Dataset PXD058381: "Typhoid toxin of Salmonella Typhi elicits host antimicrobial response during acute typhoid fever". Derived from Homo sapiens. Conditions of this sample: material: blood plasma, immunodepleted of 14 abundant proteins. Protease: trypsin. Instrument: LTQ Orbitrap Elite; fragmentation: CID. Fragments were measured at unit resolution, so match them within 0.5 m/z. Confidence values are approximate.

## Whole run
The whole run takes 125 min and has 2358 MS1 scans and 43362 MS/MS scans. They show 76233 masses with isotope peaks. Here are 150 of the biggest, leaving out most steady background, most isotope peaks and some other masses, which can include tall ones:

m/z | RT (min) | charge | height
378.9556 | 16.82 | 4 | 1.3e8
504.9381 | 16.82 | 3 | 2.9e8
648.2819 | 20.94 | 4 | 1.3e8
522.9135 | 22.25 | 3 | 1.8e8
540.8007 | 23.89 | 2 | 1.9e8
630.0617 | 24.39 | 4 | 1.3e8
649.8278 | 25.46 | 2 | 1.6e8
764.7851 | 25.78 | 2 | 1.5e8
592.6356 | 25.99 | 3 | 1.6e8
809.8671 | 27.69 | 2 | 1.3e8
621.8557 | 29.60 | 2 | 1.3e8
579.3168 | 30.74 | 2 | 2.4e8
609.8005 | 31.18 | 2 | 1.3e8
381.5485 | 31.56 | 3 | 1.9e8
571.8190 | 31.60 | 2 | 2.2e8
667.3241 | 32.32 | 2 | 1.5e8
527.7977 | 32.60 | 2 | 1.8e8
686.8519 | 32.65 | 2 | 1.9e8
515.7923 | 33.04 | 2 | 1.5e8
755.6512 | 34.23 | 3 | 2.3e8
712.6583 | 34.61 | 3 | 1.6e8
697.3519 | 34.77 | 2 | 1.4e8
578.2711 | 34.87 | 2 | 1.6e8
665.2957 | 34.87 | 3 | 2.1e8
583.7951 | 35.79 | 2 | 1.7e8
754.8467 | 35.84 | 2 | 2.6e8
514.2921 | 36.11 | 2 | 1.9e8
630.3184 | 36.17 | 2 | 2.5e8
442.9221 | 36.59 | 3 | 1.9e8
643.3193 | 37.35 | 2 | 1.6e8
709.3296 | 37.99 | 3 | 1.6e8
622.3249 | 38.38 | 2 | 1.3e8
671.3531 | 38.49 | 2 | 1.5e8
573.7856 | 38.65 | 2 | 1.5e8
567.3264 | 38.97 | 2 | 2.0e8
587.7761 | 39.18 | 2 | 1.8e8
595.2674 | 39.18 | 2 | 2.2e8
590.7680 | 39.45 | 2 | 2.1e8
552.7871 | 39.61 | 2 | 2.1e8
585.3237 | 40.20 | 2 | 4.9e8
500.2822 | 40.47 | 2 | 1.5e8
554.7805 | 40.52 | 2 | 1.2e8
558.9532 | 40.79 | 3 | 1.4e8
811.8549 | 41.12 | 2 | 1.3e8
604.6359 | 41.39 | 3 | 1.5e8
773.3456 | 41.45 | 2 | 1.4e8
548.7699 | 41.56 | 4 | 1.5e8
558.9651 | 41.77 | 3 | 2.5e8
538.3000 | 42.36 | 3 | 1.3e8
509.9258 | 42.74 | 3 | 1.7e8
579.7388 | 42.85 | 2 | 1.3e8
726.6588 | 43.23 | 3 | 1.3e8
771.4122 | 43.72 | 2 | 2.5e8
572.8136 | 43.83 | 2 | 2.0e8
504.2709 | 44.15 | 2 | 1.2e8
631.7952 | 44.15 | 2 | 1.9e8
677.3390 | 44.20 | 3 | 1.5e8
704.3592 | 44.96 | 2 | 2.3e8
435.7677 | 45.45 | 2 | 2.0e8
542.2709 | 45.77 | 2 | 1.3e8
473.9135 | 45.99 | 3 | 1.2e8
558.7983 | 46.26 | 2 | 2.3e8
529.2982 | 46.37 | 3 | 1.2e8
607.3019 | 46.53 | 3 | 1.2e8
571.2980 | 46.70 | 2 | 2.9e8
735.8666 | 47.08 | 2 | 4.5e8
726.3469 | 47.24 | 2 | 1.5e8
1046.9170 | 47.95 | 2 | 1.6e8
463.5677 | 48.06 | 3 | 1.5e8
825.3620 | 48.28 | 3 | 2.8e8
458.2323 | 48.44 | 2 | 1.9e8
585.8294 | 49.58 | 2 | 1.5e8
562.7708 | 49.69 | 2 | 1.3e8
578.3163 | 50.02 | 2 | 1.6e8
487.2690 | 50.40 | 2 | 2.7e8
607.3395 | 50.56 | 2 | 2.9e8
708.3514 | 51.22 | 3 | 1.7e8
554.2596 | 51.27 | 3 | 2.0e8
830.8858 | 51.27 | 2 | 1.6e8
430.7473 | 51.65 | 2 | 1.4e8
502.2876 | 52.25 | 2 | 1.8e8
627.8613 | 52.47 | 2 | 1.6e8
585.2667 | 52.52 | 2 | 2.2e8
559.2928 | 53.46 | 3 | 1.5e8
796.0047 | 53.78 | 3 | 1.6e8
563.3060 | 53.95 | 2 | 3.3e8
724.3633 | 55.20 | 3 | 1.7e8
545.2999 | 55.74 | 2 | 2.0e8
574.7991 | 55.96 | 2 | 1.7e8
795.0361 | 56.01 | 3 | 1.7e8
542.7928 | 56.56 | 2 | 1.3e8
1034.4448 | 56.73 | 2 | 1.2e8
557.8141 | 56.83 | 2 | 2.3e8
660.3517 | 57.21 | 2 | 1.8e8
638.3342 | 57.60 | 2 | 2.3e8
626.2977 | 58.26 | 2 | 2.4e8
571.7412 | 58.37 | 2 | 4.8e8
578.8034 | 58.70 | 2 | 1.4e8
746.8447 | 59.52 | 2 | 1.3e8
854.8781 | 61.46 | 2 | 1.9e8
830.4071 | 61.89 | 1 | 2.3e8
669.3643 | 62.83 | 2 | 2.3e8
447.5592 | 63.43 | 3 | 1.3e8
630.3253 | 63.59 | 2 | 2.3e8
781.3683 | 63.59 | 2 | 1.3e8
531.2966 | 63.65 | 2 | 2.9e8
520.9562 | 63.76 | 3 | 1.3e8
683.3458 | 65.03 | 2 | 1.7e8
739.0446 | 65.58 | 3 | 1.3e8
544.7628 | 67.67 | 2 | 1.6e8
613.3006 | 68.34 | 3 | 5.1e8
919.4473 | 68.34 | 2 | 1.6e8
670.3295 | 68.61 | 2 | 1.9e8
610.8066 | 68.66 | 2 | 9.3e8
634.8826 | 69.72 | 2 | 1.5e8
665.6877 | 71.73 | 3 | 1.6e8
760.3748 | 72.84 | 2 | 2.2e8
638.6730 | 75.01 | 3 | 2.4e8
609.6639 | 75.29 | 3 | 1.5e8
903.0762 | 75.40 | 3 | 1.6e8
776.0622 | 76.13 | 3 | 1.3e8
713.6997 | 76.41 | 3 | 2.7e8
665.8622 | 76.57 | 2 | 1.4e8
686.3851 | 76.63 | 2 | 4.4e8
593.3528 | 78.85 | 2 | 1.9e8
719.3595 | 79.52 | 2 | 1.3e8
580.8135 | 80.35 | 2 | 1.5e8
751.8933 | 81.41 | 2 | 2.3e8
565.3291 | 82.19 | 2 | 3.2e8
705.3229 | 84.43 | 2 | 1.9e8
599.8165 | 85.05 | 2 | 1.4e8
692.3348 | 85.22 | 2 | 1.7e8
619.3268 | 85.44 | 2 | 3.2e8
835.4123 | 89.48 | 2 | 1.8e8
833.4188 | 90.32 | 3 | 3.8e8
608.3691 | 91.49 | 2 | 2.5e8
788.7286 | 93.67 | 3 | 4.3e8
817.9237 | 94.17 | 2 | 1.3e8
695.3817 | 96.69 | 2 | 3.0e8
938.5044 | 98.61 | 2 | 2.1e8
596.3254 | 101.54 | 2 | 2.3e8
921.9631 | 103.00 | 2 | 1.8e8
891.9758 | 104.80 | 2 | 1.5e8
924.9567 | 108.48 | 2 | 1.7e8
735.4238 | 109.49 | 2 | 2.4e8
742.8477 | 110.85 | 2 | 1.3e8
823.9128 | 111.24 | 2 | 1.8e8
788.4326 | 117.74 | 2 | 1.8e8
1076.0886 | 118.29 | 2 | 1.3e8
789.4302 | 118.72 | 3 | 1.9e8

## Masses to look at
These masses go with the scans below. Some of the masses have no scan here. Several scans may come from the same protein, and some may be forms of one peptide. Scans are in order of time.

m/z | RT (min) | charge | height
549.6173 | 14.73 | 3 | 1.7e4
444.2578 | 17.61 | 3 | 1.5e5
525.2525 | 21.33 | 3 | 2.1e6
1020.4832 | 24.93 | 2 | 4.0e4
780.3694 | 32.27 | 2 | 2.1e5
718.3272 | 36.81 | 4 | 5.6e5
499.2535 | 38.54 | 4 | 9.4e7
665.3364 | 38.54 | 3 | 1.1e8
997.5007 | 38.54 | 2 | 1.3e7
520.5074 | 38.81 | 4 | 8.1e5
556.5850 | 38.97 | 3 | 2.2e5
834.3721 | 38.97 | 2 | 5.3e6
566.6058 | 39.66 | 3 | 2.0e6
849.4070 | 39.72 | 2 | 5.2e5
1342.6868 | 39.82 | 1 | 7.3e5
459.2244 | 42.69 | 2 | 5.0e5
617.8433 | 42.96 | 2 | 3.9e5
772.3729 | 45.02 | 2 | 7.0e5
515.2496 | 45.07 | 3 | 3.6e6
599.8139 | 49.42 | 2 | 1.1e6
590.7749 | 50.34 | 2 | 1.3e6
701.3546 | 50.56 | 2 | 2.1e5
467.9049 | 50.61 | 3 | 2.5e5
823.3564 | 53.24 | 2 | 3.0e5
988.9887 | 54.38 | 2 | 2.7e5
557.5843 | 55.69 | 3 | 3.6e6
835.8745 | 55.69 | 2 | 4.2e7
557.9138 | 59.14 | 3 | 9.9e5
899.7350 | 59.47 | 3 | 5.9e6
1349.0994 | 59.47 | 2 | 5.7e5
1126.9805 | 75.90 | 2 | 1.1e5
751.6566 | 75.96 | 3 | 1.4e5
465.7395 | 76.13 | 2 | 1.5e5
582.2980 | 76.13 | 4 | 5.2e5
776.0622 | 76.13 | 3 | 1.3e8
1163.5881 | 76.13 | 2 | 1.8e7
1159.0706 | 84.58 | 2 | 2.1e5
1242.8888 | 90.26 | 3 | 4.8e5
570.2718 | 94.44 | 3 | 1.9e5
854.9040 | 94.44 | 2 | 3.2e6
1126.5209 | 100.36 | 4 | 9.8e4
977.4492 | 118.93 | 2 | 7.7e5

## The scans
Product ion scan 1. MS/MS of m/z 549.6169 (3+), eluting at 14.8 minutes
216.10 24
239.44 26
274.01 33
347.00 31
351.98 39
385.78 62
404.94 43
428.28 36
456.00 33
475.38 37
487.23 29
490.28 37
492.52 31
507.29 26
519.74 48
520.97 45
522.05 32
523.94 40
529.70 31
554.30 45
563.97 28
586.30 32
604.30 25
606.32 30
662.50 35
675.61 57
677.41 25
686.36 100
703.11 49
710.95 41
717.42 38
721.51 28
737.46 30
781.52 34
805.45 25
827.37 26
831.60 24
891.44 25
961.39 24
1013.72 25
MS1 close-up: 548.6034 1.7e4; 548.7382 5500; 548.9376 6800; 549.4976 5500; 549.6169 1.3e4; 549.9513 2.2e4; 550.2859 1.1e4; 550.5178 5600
Best candidate: [+27.9949]-TKKQELSEAEQATR (confidence 80%)
From: Complement C3 (C3, P01024), if the peptide is right
Peaks accounted for: y3+ 347.00; y4+ 475.38; y5+ 604.30; y8+ 891.44; b8++ 487.23; b12++ 686.36; b12-H2O++ 677.41

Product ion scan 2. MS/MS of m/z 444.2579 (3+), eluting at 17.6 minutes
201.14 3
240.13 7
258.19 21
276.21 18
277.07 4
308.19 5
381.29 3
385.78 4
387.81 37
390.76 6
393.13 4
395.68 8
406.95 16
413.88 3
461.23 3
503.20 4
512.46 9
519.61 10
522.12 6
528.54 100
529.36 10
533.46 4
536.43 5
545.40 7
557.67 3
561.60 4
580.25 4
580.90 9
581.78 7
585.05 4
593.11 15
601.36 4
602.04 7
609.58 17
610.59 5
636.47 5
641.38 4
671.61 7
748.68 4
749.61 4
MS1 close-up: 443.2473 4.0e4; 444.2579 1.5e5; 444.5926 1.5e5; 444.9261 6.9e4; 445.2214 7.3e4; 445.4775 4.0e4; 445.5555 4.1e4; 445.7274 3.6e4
Best candidate: LGHLLHIRDEK (confidence 99%)
From: Phosphatidylinositol-glycan-specific phospholipase D (GPLD1, P80108)
Peaks accounted for: y2+ 276.21; y8++ 512.46; y9++ 580.90; y9+++ 387.81; y10++ 609.58; y10+++ 406.95; b3+ 308.19; b6+ 671.61; b9++ 528.54; b10++ 593.11; b10+++ 395.68; y2-H2O+ 258.19; b9-H2O++ 519.61

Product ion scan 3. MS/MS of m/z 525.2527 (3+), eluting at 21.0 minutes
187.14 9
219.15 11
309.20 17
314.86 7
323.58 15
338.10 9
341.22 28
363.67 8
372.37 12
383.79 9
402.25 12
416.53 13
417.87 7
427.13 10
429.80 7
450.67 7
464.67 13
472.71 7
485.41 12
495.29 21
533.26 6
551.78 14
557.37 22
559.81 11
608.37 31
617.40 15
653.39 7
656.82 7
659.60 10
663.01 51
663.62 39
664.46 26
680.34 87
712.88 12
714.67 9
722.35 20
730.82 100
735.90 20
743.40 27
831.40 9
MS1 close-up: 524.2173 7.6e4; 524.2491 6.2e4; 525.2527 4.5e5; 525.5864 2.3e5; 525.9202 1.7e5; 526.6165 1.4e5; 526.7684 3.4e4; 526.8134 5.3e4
Best candidate: ITC[+57.0215]RN[+0.9840]GQWSEPPK (confidence 98%)
From: Complement factor H (CFH, P08603) (or a close relative)
Peaks accounted for: y3+ 341.22; y5+ 557.37; y6+ 743.40; y6++ 372.37; y8++ 464.67; y11++ 680.34; y12++ 730.82; b5++ 323.58; b7+ 831.40; b7++ 416.53; b10++ 617.40; b12++ 714.67; b10-H2O++ 608.37; b11-H2O++ 656.82; a2+ 187.14

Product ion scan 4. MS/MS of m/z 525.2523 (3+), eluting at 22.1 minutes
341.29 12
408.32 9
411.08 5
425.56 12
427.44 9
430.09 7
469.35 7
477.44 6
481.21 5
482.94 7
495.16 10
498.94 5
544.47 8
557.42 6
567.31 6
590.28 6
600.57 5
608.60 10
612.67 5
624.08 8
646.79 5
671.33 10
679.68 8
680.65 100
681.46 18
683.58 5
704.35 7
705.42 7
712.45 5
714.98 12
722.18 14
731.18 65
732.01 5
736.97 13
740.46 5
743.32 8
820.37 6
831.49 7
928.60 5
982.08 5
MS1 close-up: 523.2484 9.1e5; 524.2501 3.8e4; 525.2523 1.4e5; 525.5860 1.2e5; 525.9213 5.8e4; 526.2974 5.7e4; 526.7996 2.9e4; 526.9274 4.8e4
The same precursor as scan 3. Recurring here: scan 3's b7+, y3+, y5+, y6+, y11++ and y12++.
Best candidate: ITC[+57.0215]RN[+0.9840]GQWSEPPK (confidence 85%)
From: Complement factor H (CFH, P08603) (or a close relative)
Peaks accounted for: y3+ 341.29; y5+ 557.42; y6+ 743.32; y8+ 928.60; y10++ 600.57; y11++ 680.65; y12++ 731.18; b7+ 831.49; y7-H2O++ 427.44; y11-H2O++ 671.33; b10-H2O++ 608.60

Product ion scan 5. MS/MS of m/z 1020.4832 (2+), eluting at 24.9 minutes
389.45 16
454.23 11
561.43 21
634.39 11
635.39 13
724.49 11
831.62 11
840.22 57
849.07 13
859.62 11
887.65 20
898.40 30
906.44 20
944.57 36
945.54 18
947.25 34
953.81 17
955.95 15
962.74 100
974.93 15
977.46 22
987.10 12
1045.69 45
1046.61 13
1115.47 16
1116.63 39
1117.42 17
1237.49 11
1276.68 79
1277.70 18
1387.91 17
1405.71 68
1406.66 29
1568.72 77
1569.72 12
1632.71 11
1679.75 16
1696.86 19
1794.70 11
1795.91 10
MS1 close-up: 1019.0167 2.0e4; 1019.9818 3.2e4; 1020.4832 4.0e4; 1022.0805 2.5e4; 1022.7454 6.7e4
Best candidate: DKVQYEC[+57.0215]ATGYYTAGGKK isolated at M+1 (confidence 99%)
From: Coagulation factor XIII B chain (F13B, P05160)
Peaks accounted for: y4+ 389.45; y6+ 561.43; y7+ 724.49; y8+ 887.65; y9+ 944.57; y10+ 1045.69; y11+ 1116.63; y12+ 1276.68; y13+ 1405.71; y14+ 1568.72; y15+ 1696.86; y15++ 849.07; y16+ 1795.91; y16++ 898.40; y17++ 962.74; b5+ 634.39; b17++ 947.25; y15-H2O++ 840.22; b4-NH3+ 454.23; b7-NH3+ 906.44; b8-NH3+ 977.46; b14-H2O+ 1632.71; y15-NH3+ or a15+ 1679.75; y9+ iso1 945.54; y10+ iso1 1046.61; y12+ iso1 1277.70; y13+ iso1 1406.66; y14+ iso1 1569.72

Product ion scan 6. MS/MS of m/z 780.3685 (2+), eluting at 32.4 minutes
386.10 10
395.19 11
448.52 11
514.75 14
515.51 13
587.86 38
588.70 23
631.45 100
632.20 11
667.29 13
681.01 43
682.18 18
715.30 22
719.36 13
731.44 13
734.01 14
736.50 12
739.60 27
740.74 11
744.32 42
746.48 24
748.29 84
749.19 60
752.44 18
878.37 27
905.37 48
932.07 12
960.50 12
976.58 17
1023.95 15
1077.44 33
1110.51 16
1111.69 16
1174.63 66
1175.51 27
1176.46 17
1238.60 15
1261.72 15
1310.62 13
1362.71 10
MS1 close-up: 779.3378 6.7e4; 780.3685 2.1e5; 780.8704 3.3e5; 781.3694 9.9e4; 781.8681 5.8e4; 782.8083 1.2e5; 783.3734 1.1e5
Best candidate: AQVSPTASDM[+15.9949]LHMR (confidence 45%) or AQVSPTASDMLHM[+15.9949]R (confidence 40%)
The site of the modification is ambiguous.
From: Peptidase inhibitor 16 (PI16, Q6UXB8)
Peaks accounted for (best match): y7+ 905.37; y8+ 976.58; y9+ 1077.44; y10+ 1174.63; y10++ 587.86; y11+ 1261.72; y11++ 631.45; y12++ 681.01; b4+ 386.10; y10+ iso1 1175.51

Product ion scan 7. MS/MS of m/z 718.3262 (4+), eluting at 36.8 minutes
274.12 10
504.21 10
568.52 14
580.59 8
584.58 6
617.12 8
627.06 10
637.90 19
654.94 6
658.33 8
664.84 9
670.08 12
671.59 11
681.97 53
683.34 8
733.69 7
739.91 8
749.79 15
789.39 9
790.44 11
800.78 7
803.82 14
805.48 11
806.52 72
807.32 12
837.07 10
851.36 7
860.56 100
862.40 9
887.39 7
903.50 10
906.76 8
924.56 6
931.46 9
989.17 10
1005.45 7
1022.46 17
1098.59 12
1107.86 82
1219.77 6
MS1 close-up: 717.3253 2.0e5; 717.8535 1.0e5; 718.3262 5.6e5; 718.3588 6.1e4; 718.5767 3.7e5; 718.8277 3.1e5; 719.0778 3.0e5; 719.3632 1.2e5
Best candidate: C[+57.0215]THKGRP[+15.9949]GPQPWC[+57.0215]ATTPNFDQDQR (confidence 30%)
From: Coagulation factor XII (F12, P00748), if the peptide is right
Peaks accounted for: b9++ 504.21; b10++ 568.52; b11++ 617.12

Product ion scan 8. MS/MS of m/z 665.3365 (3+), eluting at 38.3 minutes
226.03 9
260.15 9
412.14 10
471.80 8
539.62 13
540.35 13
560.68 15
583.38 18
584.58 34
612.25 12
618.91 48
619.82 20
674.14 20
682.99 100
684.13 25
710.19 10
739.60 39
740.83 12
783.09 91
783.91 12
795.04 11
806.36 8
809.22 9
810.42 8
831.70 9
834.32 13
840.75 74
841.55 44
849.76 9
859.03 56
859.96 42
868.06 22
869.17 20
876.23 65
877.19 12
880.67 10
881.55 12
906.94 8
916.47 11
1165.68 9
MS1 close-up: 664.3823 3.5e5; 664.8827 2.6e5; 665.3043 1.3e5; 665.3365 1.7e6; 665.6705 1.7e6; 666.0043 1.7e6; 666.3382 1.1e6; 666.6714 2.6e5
Best candidate: ENADSLQASLRPHADELK (confidence 99%)
From: Apolipoprotein A-IV (APOA4, P06727)
Peaks accounted for: y2+ 260.15; y7+ 809.22; y9++ 539.62; y10+ 1165.68; y10++ 583.38; y11++ 618.91; y12++ 682.99; y13++ 739.60; y14++ 783.09; y15++ 840.75; y15+++ 560.68; y16++ 876.23; b9+ 916.47; b13++ 710.19; b16++ 868.06; b2-H2O+ 226.03; b4-H2O+ 412.14; b6-H2O+ 612.25; b16-H2O++ 859.03; y16+++ or b11-H2O++ 584.58

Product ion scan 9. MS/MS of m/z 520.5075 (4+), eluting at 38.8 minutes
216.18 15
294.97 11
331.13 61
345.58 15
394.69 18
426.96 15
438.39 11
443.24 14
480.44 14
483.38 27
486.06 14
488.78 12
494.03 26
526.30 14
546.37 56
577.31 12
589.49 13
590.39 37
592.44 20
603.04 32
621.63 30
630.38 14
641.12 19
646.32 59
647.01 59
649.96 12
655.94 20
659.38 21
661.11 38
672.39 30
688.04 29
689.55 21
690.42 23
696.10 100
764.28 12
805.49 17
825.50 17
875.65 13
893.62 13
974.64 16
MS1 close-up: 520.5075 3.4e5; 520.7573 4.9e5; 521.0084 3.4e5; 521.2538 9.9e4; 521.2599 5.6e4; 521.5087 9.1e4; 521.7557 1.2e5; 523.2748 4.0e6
Best candidate: DSLNEMFPSAILNGTGSPTK (confidence 90%)
From: MAP7 domain-containing protein 3 (MAP7D3, Q8IWC1)
Peaks accounted for: y6+ 590.39; y16++ 825.50; b6+ 690.42; b11++ 603.04; y7-NH3+ 630.38; b6-H2O+ 672.39

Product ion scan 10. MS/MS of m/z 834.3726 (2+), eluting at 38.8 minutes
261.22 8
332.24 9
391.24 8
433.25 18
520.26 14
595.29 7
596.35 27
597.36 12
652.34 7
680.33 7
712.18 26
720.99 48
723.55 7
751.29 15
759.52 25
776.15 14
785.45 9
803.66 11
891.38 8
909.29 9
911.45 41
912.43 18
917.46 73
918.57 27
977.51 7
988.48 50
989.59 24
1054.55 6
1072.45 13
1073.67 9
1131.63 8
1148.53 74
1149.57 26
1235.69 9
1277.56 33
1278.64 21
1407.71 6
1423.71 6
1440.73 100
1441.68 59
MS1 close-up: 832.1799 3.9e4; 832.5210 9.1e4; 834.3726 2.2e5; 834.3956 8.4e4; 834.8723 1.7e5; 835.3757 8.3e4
Best candidate: VQYEC[+57.0215]ATGYYTAGGK (confidence 99%)
From: Coagulation factor XIII B chain (F13B, P05160)
Peaks accounted for: y3+ 261.22; y4+ 332.24; y5+ 433.25; y6+ 596.35; y7+ 759.52; y9+ 917.46; y10+ 988.48; y11+ 1148.53; y12+ 1277.56; y13+ 1440.73; y13++ 720.99; b3+ 391.24; b4+ 520.26; b5+ 680.33; b6+ 751.29; b8+ 909.29; b9+ 1072.45; b10+ 1235.69; b12+ 1407.71; y11-NH3+ 1131.63; y13-NH3+ 1423.71; b8-H2O+ 891.38; b9-H2O+ 1054.55; a5+ 652.34; y6+ iso1 597.36; y9+ iso1 918.57; y10+ iso1 989.59; y11+ iso1 1149.57; y12+ iso1 1278.64; y13+ iso1 1441.68

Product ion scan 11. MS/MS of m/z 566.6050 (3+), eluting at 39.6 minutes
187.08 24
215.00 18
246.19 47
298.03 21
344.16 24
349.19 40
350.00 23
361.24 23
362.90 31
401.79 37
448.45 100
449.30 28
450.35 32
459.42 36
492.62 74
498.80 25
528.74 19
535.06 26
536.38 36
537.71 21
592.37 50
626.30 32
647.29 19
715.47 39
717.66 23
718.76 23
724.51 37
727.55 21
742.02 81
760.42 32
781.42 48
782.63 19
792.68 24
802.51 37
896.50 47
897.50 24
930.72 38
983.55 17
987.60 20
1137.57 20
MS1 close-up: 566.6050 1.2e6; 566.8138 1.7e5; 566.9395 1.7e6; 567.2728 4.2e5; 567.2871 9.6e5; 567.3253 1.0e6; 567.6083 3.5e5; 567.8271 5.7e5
Best candidate: C[+57.0215]TKPDLSN[+0.9840]GYISDVK (confidence 99%)
From: Coagulation factor XIII B chain (F13B, P05160)
Peaks accounted for: y2+ 246.19; y3+ 361.24; y4+ 448.45; y6+ 724.51; y6++ 362.90; y7+ 781.42; y8+ 896.50; y9+ 983.55; y9++ 492.62; b6+ 715.47; b7+ 802.51; b7++ 401.79; b8++ 459.42; b10+ 1137.57; b8-H2O++ 450.35; y13++ or b13-NH3++ 718.76; y4+ iso1 449.30; y8+ iso1 897.50

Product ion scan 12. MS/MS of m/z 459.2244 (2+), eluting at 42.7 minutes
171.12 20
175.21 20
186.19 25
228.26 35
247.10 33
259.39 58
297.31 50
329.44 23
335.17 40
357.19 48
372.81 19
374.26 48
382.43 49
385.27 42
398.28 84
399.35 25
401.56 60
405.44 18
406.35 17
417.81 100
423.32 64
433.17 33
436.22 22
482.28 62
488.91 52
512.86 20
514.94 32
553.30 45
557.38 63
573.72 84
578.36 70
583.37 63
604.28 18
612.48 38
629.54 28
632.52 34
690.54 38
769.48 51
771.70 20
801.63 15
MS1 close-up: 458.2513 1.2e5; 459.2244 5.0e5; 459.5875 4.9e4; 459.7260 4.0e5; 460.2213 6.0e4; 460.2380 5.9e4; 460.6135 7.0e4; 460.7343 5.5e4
Best candidate: LGGHAFC[+57.0215]R (confidence 99%)
From: Coagulation factor XII (F12, P00748)
Peaks accounted for: y1+ 175.21; y2+ 335.17; y3+ 482.28; y4+ 553.30; y5+ 690.54; y6++ 374.26; b2+ 171.12; b3+ 228.26; b5+ 436.22; b6+ 583.37

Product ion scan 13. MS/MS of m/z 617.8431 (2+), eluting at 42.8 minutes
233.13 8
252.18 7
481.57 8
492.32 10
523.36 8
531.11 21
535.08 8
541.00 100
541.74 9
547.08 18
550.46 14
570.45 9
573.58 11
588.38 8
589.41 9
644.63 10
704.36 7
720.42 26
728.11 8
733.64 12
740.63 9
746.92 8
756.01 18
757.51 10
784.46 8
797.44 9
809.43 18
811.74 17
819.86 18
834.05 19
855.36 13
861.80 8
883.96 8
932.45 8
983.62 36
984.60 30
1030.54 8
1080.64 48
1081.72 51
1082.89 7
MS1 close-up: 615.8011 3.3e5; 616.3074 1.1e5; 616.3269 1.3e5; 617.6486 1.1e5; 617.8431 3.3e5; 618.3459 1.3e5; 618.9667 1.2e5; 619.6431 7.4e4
Best candidate: GPPPELLNGNVK (confidence 99%)
From: Complement factor H (CFH, P08603)
Peaks accounted for: y7+ 757.51; y9+ 983.62; y9++ 492.32; y10+ 1080.64; y10++ 541.00; y11++ 589.41; b3+ 252.18; b7+ 704.36

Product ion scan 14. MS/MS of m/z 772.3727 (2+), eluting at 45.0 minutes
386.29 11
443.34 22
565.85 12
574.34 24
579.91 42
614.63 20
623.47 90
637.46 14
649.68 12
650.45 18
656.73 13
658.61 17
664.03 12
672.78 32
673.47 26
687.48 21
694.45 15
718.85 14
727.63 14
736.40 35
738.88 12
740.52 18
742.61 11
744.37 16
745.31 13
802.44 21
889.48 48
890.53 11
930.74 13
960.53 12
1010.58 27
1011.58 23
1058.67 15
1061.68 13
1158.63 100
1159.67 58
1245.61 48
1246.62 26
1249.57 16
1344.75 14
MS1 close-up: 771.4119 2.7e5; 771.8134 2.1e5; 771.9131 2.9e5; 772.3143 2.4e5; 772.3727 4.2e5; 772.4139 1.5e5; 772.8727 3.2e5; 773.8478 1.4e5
Best candidate: AQVSPTASDMLHMR (confidence 99%)
From: Peptidase inhibitor 16 (PI16, Q6UXB8)
Peaks accounted for: y3+ 443.34; y5+ 687.48; y6+ 802.44; y7+ 889.48; y8+ 960.53; y9+ 1061.68; y10+ 1158.63; y10++ 579.91; y11+ 1245.61; y11++ 623.47; y12+ 1344.75; y12++ 672.78; b4+ 386.29; y12-H2O++ 664.03; b7-H2O+ 637.46; y7+ iso1 890.53; y10+ iso1 1159.67; y11+ iso1 1246.62

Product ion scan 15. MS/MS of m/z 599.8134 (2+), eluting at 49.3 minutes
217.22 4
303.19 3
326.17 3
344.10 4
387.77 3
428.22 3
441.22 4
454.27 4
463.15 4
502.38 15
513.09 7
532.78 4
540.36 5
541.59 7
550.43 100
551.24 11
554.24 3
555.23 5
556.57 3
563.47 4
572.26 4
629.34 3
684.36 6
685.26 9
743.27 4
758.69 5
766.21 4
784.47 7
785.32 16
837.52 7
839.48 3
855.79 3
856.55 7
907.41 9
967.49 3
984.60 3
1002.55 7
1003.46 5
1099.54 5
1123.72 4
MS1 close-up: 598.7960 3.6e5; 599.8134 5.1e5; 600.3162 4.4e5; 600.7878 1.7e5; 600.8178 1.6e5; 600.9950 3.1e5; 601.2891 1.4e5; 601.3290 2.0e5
Best candidate: VPFATELHER (confidence 99%)
From: Apolipoprotein A-IV (APOA4, P06727)
Peaks accounted for: y3+ 441.22; y4+ 554.24; y6+ 784.47; y7++ 428.22; y8+ 1002.55; y9+ 1099.54; y9++ 550.43; b3+ 344.10; y7-H2O+ 837.52; y8-H2O+ 984.60; b3-H2O+ 326.17; y8+ iso1 1003.46

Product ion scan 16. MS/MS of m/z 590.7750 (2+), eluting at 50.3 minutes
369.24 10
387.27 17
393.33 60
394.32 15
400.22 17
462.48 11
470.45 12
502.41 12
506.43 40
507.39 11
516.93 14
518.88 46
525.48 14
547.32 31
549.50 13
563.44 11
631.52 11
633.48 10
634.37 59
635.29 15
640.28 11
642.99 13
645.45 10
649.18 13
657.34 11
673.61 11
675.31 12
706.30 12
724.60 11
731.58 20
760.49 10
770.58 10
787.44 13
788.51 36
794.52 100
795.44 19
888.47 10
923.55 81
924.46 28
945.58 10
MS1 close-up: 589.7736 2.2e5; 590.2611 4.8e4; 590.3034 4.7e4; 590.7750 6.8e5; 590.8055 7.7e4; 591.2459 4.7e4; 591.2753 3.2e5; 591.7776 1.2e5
Best candidate: QEC[+57.0215]EQIAFR (confidence 95%)
From: Sialidase-3 (NEU3, Q9UQ49)
Peaks accounted for: y3+ 393.33; y4+ 506.43; y5+ 634.37; y7+ 923.55; y7++ 462.48; b4+ 547.32; b5+ 675.31; b6+ 788.51; b3-H2O+ 400.22; b5-H2O+ 657.34; y3+ iso1 394.32; y4+ iso1 507.39; y5+ iso1 635.29; y7+ iso1 924.46

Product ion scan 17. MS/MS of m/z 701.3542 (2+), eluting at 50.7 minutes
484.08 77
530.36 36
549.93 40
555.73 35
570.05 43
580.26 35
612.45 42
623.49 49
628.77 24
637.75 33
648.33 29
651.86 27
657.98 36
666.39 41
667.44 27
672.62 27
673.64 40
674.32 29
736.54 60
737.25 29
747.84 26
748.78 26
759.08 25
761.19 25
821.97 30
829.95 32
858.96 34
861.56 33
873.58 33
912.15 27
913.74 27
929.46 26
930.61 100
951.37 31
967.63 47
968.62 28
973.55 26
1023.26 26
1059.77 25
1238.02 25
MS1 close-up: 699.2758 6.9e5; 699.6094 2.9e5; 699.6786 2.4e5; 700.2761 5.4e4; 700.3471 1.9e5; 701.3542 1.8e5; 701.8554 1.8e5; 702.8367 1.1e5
Best candidate: AGDVEGHLSFLEK (confidence 99%)
From: Apolipoprotein A-IV (APOA4, P06727)
Peaks accounted for: y5+ 623.49; y6+ 736.54; y7+ 873.58; y8+ 930.61; y9+ 1059.77; y9++ 530.36; y11++ 637.75; b7+ 666.39; b7-H2O+ 648.33

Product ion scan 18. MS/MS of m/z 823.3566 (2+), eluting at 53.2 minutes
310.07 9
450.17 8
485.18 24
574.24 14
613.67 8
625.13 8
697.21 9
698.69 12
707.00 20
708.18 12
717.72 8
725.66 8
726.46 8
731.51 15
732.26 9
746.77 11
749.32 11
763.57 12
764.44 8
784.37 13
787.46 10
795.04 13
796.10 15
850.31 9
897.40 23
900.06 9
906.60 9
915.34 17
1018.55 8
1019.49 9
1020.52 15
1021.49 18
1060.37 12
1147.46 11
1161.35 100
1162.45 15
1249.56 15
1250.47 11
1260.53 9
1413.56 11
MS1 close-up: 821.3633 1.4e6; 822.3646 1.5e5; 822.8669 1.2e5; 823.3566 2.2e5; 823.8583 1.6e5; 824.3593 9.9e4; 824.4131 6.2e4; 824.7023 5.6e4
Best candidate: AGEQVTYTC[+47.9847]ATYYK (confidence 85%)
From: Complement factor H (CFH, P08603)
Peaks accounted for: y2+ 310.07; y4+ 574.24; y7+ 897.40; y8+ 1060.37; y9+ 1161.35; y10+ 1260.53; b5+ 485.18; b7+ 749.32; b8+ 850.31; b7-NH3+ 732.26; y9+ iso1 1162.45

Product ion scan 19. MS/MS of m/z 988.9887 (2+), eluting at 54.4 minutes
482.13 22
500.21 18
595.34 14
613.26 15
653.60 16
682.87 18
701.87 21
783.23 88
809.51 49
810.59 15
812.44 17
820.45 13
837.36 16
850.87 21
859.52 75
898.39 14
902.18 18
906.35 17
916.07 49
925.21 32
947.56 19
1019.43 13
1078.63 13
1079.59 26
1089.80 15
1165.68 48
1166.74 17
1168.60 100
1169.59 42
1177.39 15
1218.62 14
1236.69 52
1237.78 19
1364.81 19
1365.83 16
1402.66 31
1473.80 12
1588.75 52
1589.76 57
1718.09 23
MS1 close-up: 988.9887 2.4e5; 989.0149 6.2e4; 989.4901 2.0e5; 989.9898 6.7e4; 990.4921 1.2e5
Compared with scan 8, the neutral mass is about 17.02 Da lighter. Shared peaks include that scan's y7+, y10+, y12++ and y14++. Moved by the same mass, divided by the ion's charge: that scan's b13++ to 701.87, b16++ to 859.52.
Best candidate: EN[-17.0265]ADSLQASLRPHADELK (confidence 70%)
From: Apolipoprotein A-IV (APOA4, P06727), if the peptide is right
Peaks accounted for: y7+ 809.51; y9+ 1078.63; y10+ 1165.68; y11+ 1236.69; y12+ 1364.81; y12++ 682.87; y14++ 783.23; b5+ 500.21; b6+ 613.26; b8+ 812.44; b11+ 1168.60; b13+ 1402.66; b13++ 701.87; b14+ 1473.80; b15+ 1588.75; b16++ 859.52; b17++ 916.07; y8-H2O+ 947.56; y11-H2O+ 1218.62; b5-H2O+ 482.13; b6-H2O+ 595.34; y7+ iso1 810.59; y10+ iso1 1166.74; b11+ iso1 1169.59; y11+ iso1 1237.78; y12+ iso1 1365.83; b15+ iso1 1589.76

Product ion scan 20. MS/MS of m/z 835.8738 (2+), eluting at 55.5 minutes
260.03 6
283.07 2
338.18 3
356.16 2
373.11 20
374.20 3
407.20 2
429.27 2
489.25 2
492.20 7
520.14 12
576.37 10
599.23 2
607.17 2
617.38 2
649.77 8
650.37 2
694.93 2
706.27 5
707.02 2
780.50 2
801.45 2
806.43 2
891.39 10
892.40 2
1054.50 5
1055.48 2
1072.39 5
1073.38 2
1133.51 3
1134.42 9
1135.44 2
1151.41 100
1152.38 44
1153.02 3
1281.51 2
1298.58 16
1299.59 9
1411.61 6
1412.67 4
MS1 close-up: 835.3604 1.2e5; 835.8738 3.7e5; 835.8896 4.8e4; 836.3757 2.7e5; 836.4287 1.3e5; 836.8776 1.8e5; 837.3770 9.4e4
Best candidate: C[+57.0215]VLFPYGGC[+57.0215]QGNGNK (confidence 99%)
From: Protein AMBP (AMBP, P02760)
Peaks accounted for: y5+ 489.25; y9+ 891.39; y11+ 1151.41; y11++ 576.37; y12+ 1298.58; y12++ 649.77; y13+ 1411.61; y13++ 706.27; b2+ 260.03; b3+ 373.11; b4+ 520.14; b6+ 780.50; y11-H2O+ 1133.51; y11-NH3+ 1134.42; a4+ 492.20; b3+ iso1 374.20; y9+ iso1 892.40; y11-NH3+ iso1 1135.44; y11+ iso1 1152.38; y12+ iso1 1299.59; y13+ iso1 1412.67

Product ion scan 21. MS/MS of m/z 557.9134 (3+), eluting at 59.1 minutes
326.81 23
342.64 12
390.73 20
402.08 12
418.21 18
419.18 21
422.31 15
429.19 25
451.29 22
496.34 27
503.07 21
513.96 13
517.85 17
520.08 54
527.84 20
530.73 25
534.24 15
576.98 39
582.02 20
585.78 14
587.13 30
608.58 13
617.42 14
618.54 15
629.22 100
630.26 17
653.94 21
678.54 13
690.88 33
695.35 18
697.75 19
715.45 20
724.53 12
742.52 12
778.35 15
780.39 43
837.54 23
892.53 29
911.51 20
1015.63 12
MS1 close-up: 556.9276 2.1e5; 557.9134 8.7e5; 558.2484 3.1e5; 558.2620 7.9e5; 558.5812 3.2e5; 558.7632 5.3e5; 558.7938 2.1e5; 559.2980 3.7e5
Best candidate: C[+57.0215]VLFPYGGC[+57.0215]QGN[+0.9840]GNK (confidence 70%) or C[+57.0215]VLFPYGGC[+57.0215]QGNGN[+0.9840]K (confidence 10%)
The site of the modification is ambiguous.
From: Protein AMBP (AMBP, P02760), if the peptide is right
Peaks accounted for (best match): y6+ 618.54; y7+ 778.35; y8++ 418.21; y9+ 892.53; y11++ 576.98; b4+ 520.08; b5+ 617.42; b6+ 780.39; b7+ 837.54; b7++ 419.18; b9++ 527.84

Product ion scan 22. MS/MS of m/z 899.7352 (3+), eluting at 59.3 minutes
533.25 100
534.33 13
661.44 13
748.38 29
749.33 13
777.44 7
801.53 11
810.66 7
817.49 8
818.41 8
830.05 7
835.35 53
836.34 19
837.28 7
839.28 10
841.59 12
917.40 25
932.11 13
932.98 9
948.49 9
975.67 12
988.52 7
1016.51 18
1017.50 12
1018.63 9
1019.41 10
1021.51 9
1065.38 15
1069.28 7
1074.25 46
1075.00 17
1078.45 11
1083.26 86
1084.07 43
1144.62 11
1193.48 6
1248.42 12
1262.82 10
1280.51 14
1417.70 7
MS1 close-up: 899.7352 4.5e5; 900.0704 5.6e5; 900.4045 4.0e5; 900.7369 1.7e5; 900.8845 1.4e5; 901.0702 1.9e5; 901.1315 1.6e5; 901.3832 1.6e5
Best candidate: TTGGKDEEVVQC[+57.0215]LSDGWSSQPTC[+57.0215]R (confidence 99%)
From: Coagulation factor XIII B chain (F13B, P05160)
Peaks accounted for: y4+ 533.25; y5+ 661.44; y6+ 748.38; y7+ 835.35; y8+ 1021.51; y9+ 1078.45; y10+ 1193.48; y11+ 1280.51; y13++ 777.44; y14++ 841.59; y18++ 1069.28; y22++ 1248.42; b9+ 917.40; b10+ 1016.51; b11+ 1144.62; b13+ 1417.70; b15++ 810.66; b16++ 839.28; b17++ 932.11; b18++ 975.67; b19++ 1019.41; b20++ 1083.26; y7-H2O+ 817.49; b15-H2O++ 801.53; b16-H2O++ 830.05; b20-H2O++ 1074.25; a10+ 988.52; y4+ iso1 534.33; y6+ iso1 749.33; y7+ iso1 836.34; b10+ iso1 1017.50

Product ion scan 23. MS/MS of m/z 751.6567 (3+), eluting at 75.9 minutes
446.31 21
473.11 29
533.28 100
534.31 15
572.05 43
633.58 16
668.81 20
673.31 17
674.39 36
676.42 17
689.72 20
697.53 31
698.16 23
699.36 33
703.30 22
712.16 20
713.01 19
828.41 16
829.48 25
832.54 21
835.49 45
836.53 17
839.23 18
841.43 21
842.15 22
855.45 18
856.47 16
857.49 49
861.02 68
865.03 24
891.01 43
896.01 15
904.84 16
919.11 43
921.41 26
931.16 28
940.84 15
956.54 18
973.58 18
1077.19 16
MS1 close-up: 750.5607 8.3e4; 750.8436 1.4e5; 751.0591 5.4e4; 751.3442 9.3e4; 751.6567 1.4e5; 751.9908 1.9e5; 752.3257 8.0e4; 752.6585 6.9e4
Against scan 22, this peptide measures about 444.24 Da lighter. Recurring here: scan 22's y4+, y7+ and y14++. Moved by the same mass, divided by the ion's charge: that scan's b9+ to 473.11 (b4+ here), b10+ to 572.05 (b5+ here), b13+ to 973.58 (b8+ here), b20++ to 861.02 (b15++ here).
Best candidate: DEEVVQC[+57.0215]LSDGWSSQPTC[+57.0215]R (confidence 90%)
From: Coagulation factor XIII B chain (F13B, P05160)
Peaks accounted for: y4+ 533.28; y7+ 835.49; y12++ 697.53; y14++ 841.43; y15++ 891.01; y16++ 940.84; b4+ 473.11; b5+ 572.05; b8+ 973.58; b15++ 861.02; y4+ iso1 534.31; y7+ iso1 836.53

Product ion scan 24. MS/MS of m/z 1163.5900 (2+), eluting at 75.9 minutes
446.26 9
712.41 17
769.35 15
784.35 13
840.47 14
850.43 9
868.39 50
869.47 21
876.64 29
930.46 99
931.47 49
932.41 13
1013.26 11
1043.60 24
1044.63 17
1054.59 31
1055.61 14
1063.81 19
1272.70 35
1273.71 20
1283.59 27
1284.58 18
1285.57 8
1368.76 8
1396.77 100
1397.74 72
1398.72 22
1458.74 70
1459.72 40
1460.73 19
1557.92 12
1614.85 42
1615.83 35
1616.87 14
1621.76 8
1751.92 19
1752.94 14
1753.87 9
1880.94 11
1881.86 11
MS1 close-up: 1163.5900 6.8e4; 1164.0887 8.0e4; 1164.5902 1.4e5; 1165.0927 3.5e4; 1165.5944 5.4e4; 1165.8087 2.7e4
Best candidate: SITC[+57.0215]IHGVWTQLPQC[+57.0215]VAIDK (confidence 99%)
From: Complement factor H (CFH, P08603)
Peaks accounted for: y4+ 446.26; y8+ 930.46; y9+ 1043.60; y11+ 1272.70; y12+ 1458.74; y13+ 1557.92; y14+ 1614.85; y15+ 1751.92; y15++ 876.64; y17++ 1013.26; y18++ 1063.81; b6+ 712.41; b7+ 769.35; b8+ 868.39; b9+ 1054.59; b11+ 1283.59; b12+ 1396.77; b14+ 1621.76; b16+ 1880.94; b8-H2O+ 850.43; a8+ 840.47; a12+ 1368.76; b8+ iso1 869.47; y8+ iso1 931.47; y9+ iso1 1044.63; b9+ iso1 1055.61; y11+ iso1 1273.71; b11+ iso1 1284.58; b12+ iso1 1397.74; y12+ iso1 1459.72; y14+ iso1 1615.83; y15+ iso1 1752.94; b16+ iso1 1881.86

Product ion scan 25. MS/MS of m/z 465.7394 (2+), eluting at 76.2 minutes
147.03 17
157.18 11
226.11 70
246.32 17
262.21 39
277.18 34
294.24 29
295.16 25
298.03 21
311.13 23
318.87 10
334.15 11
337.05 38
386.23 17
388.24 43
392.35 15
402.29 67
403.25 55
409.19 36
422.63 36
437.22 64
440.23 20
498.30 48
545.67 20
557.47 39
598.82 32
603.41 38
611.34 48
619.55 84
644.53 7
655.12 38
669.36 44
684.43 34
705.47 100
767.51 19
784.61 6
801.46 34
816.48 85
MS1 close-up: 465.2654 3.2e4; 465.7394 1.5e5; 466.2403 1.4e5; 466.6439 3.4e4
Best candidate: PQC[+57.0215]VAIDK (confidence 90%)
From: Complement factor H (CFH, P08603)
Peaks accounted for: y1+ 147.03; y2+ 262.21; y6+ 705.47; b2+ 226.11; b3+ 386.23; b6+ 669.36; b7+ 784.61; b7-NH3+ 767.51

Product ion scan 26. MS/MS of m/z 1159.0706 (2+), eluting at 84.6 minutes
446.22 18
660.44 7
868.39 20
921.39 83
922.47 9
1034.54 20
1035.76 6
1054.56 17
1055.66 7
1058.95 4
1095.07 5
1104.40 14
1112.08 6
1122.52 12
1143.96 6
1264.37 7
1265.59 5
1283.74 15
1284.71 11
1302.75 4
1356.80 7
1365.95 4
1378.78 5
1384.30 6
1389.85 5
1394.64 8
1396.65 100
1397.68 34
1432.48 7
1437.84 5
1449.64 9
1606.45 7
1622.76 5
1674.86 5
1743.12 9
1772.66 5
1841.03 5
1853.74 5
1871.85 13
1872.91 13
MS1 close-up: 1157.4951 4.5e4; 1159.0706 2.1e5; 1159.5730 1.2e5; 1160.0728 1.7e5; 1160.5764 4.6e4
Best candidate: SITC[+57.0215]IHGVWTQLPQC[+47.9847]VAIDK (confidence 35%)
From: Complement factor H (CFH, P08603), if the peptide is right
Peaks accounted for: y4+ 446.22; y8+ 921.39; y9+ 1034.54; y12+ 1449.64; y18++ 1058.95; b8+ 868.39; b9+ 1054.56; b11+ 1283.74; b12+ 1396.65; b15+ 1772.66; b16+ 1871.85; b12-H2O+ 1378.78; b16-H2O+ 1853.74; y8+ iso1 922.47; b9+ iso1 1055.66; b11+ iso1 1284.71; b12+ iso1 1397.68; b16+ iso1 1872.91

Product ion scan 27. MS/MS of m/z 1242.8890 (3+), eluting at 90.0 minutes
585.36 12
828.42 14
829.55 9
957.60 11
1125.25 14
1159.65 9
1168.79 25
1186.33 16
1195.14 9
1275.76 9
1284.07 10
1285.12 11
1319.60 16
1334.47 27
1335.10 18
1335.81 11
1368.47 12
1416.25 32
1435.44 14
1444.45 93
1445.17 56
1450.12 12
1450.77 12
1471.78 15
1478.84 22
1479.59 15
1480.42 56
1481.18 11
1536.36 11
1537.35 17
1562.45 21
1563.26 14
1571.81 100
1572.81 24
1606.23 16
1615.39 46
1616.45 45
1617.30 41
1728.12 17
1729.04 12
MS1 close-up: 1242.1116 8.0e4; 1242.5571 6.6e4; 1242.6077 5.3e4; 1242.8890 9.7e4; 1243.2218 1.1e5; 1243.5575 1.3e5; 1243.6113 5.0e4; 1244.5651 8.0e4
Best candidate: LSFFC[+57.0215]LAGYTTESGRQEEQ[+0.9840]TTC[+57.0215]TTEGWSPEPR (confidence 50%) or LSFFC[+57.0215]LAGYTTESGRQ[+0.9840]EEQTTC[+57.0215]TTEGWSPEPR (confidence 40%)
The site of the modification is ambiguous.
From: Coagulation factor XIII B chain (F13B, P05160)
Peaks accounted for (best match): y5+ 585.36; y7+ 828.42; y10+ 1159.65; y11+ 1319.60; y22++ 1284.07; y23++ 1334.47; y24++ 1416.25; y25++ 1444.45; y26++ 1480.42; b25++ 1450.12; b26++ 1478.84; b27++ 1571.81; b28++ 1615.39; b30++ 1728.12; b28-H2O++ 1606.23; y8+ or y25-H2O+++ 957.60; b22-H2O++ or y22-NH3++ 1275.76; y7+ iso1 829.55

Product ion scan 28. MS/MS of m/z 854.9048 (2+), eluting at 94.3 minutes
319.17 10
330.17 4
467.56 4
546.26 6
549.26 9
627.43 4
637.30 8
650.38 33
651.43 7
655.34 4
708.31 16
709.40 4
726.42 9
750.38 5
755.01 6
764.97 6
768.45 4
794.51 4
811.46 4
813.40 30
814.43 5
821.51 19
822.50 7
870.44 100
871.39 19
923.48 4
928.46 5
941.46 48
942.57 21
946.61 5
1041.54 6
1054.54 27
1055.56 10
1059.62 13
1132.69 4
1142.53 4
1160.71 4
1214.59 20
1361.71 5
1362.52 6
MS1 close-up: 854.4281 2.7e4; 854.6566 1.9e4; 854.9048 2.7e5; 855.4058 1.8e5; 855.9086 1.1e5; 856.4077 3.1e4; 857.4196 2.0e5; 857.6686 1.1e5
Best candidate: LSFFC[+57.0215]LAGYTTESGR (confidence 99%)
From: Coagulation factor XIII B chain (F13B, P05160)
Peaks accounted for: y3+ 319.17; y5+ 549.26; y6+ 650.38; y7+ 813.40; y8+ 870.44; y9+ 941.46; y10+ 1054.54; y11+ 1214.59; y12+ 1361.71; y13++ 755.01; b5+ 655.34; b6+ 768.45; b9+ 1059.62; b10+ 1160.71; y9-H2O+ 923.48; b3-H2O+ 330.17; b5-H2O+ 637.30; b6-H2O+ 750.38; b7-H2O+ 821.51; b9-H2O+ 1041.54; b10-H2O+ 1142.53; a5+ 627.43; a7+ 811.46; y6+ iso1 651.43; y7+ iso1 814.43; b7-H2O+ iso1 822.50; y8+ iso1 871.39; y9+ iso1 942.57; y10+ iso1 1055.56

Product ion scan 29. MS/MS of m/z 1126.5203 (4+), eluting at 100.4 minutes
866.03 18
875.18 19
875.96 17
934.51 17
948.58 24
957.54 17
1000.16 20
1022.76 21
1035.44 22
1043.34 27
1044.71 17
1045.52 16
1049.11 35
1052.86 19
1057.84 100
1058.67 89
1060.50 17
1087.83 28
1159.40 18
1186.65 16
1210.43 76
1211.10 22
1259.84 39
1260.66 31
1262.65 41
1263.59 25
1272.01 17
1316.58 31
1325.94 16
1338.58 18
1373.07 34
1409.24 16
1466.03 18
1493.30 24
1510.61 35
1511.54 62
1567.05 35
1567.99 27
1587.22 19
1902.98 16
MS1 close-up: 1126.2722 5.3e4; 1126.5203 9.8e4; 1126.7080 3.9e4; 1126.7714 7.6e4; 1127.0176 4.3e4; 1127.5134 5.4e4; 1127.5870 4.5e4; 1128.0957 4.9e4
Best candidate: no peptide assigned

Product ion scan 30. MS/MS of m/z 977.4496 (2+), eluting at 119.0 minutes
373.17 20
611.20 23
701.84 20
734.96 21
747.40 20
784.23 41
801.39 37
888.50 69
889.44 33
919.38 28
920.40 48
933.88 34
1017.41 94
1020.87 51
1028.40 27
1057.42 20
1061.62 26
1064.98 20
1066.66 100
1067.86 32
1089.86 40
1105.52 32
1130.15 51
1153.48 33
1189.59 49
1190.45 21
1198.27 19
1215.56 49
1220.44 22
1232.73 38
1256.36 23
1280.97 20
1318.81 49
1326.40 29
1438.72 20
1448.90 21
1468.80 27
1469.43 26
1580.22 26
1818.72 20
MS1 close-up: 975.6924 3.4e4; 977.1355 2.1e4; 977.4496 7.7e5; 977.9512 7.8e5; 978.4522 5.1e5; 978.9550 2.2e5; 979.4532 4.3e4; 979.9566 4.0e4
Best candidate: C[+39.9949]LLFTFTAESPSEDPTR (confidence 35%)
From: Coagulation factor XI (F11, P03951), if the peptide is right
Peaks accounted for: y3+ 373.17; y7+ 801.39; y8+ 888.50; y9+ 1017.41; y11+ 1189.59; b9+ 1066.66; b10+ 1153.48; b6-H2O+ 747.40; b8-H2O+ 919.38; b11-H2O+ 1232.73; a13+ 1438.72; y8+ iso1 889.44; b9+ iso1 1067.86; y11+ iso1 1190.45

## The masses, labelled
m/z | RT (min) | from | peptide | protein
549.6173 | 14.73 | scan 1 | [+27.9949]-TKKQELSEAEQATR (uncertain) | C3, if the peptide is right
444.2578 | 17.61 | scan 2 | LGHLLHIRDEK | GPLD1
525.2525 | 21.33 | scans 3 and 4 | ITC[+57.0215]RN[+0.9840]GQWSEPPK | CFH (or a close relative)
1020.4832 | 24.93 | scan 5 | DKVQYEC[+57.0215]ATGYYTAGGKK isolated at M+1 | F13B
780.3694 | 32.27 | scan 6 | AQVSPTASDM[+15.9949]LHMR (site uncertain) | PI16
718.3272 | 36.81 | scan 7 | C[+57.0215]THKGRP[+15.9949]GPQPWC[+57.0215]ATTPNFDQDQR (only a guess) | F12, if the peptide is right
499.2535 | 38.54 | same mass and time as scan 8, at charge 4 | ENADSLQASLRPHADELK | APOA4
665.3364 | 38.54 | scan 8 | ENADSLQASLRPHADELK | APOA4
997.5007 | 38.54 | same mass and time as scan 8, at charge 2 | ENADSLQASLRPHADELK | APOA4
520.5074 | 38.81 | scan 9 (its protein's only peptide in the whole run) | DSLNEMFPSAILNGTGSPTK | MAP7D3 (rests on one peptide)
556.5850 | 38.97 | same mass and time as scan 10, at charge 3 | VQYEC[+57.0215]ATGYYTAGGK | F13B
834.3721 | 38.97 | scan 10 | VQYEC[+57.0215]ATGYYTAGGK | F13B
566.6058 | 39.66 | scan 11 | C[+57.0215]TKPDLSN[+0.9840]GYISDVK | F13B
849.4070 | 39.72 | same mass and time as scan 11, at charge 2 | C[+57.0215]TKPDLSN[+0.9840]GYISDVK | F13B
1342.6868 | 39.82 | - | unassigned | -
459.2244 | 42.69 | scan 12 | LGGHAFC[+57.0215]R | F12
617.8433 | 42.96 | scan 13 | GPPPELLNGNVK | CFH
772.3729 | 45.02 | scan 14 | AQVSPTASDMLHMR | PI16
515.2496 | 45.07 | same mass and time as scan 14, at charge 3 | AQVSPTASDMLHMR | PI16
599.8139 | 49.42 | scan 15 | VPFATELHER | APOA4
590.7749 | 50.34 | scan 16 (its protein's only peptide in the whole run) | QEC[+57.0215]EQIAFR | NEU3 (rests on one peptide)
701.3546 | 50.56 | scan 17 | AGDVEGHLSFLEK | APOA4
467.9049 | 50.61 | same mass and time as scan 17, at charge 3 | AGDVEGHLSFLEK | APOA4
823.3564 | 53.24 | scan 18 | AGEQVTYTC[+47.9847]ATYYK | CFH
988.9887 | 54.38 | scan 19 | EN[-17.0265]ADSLQASLRPHADELK (uncertain) | APOA4, if the peptide is right
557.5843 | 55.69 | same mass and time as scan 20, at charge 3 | C[+57.0215]VLFPYGGC[+57.0215]QGNGNK | AMBP
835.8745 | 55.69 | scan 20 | C[+57.0215]VLFPYGGC[+57.0215]QGNGNK | AMBP
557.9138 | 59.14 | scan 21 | C[+57.0215]VLFPYGGC[+57.0215]QGN[+0.9840]GNK (uncertain) | AMBP, if the peptide is right
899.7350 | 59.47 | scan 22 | TTGGKDEEVVQC[+57.0215]LSDGWSSQPTC[+57.0215]R | F13B
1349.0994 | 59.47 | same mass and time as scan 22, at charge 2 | TTGGKDEEVVQC[+57.0215]LSDGWSSQPTC[+57.0215]R | F13B
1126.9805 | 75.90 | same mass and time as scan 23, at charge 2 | DEEVVQC[+57.0215]LSDGWSSQPTC[+57.0215]R | F13B
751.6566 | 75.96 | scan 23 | DEEVVQC[+57.0215]LSDGWSSQPTC[+57.0215]R | F13B
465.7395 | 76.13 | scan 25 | PQC[+57.0215]VAIDK | CFH
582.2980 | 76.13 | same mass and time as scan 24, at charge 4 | SITC[+57.0215]IHGVWTQLPQC[+57.0215]VAIDK | CFH
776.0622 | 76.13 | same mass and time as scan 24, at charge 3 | SITC[+57.0215]IHGVWTQLPQC[+57.0215]VAIDK | CFH
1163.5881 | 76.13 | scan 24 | SITC[+57.0215]IHGVWTQLPQC[+57.0215]VAIDK | CFH
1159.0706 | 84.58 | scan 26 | SITC[+57.0215]IHGVWTQLPQC[+47.9847]VAIDK (only a guess) | CFH, if the peptide is right
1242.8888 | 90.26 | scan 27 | LSFFC[+57.0215]LAGYTTESGRQEEQ[+0.9840]TTC[+57.0215]TTEGWSPEPR (site uncertain) | F13B
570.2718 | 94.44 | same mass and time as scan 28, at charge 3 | LSFFC[+57.0215]LAGYTTESGR | F13B
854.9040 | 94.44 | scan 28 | LSFFC[+57.0215]LAGYTTESGR | F13B
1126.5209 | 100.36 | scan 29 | unassigned | -
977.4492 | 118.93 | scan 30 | C[+39.9949]LLFTFTAESPSEDPTR (only a guess) | F11, if the peptide is right

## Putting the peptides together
- Scans 3, 4, 13, 18, 24 and 25: 5 peptides of Complement factor H (CFH, P08603). These scans cover residues 631-642, 730-749, 1010-1023 and 1150-1162 of its 1231 residues. 1 of the peptides could also come from a close relative. Scan 26 may belong here too.
- Scans 5, 10, 11, 22, 23, 27 and 28: 7 peptides of Coagulation factor XIII B chain (F13B, P05160). These scans cover residues 55-86, 91-105, 124-147 and 174-191 of its 661 residues.
- Scans 8, 15 and 17: 3 peptides of Apolipoprotein A-IV (APOA4, P06727). These scans cover residues 81-90, 170-187 and 333-345 of its 396 residues. Scan 19 may belong here too.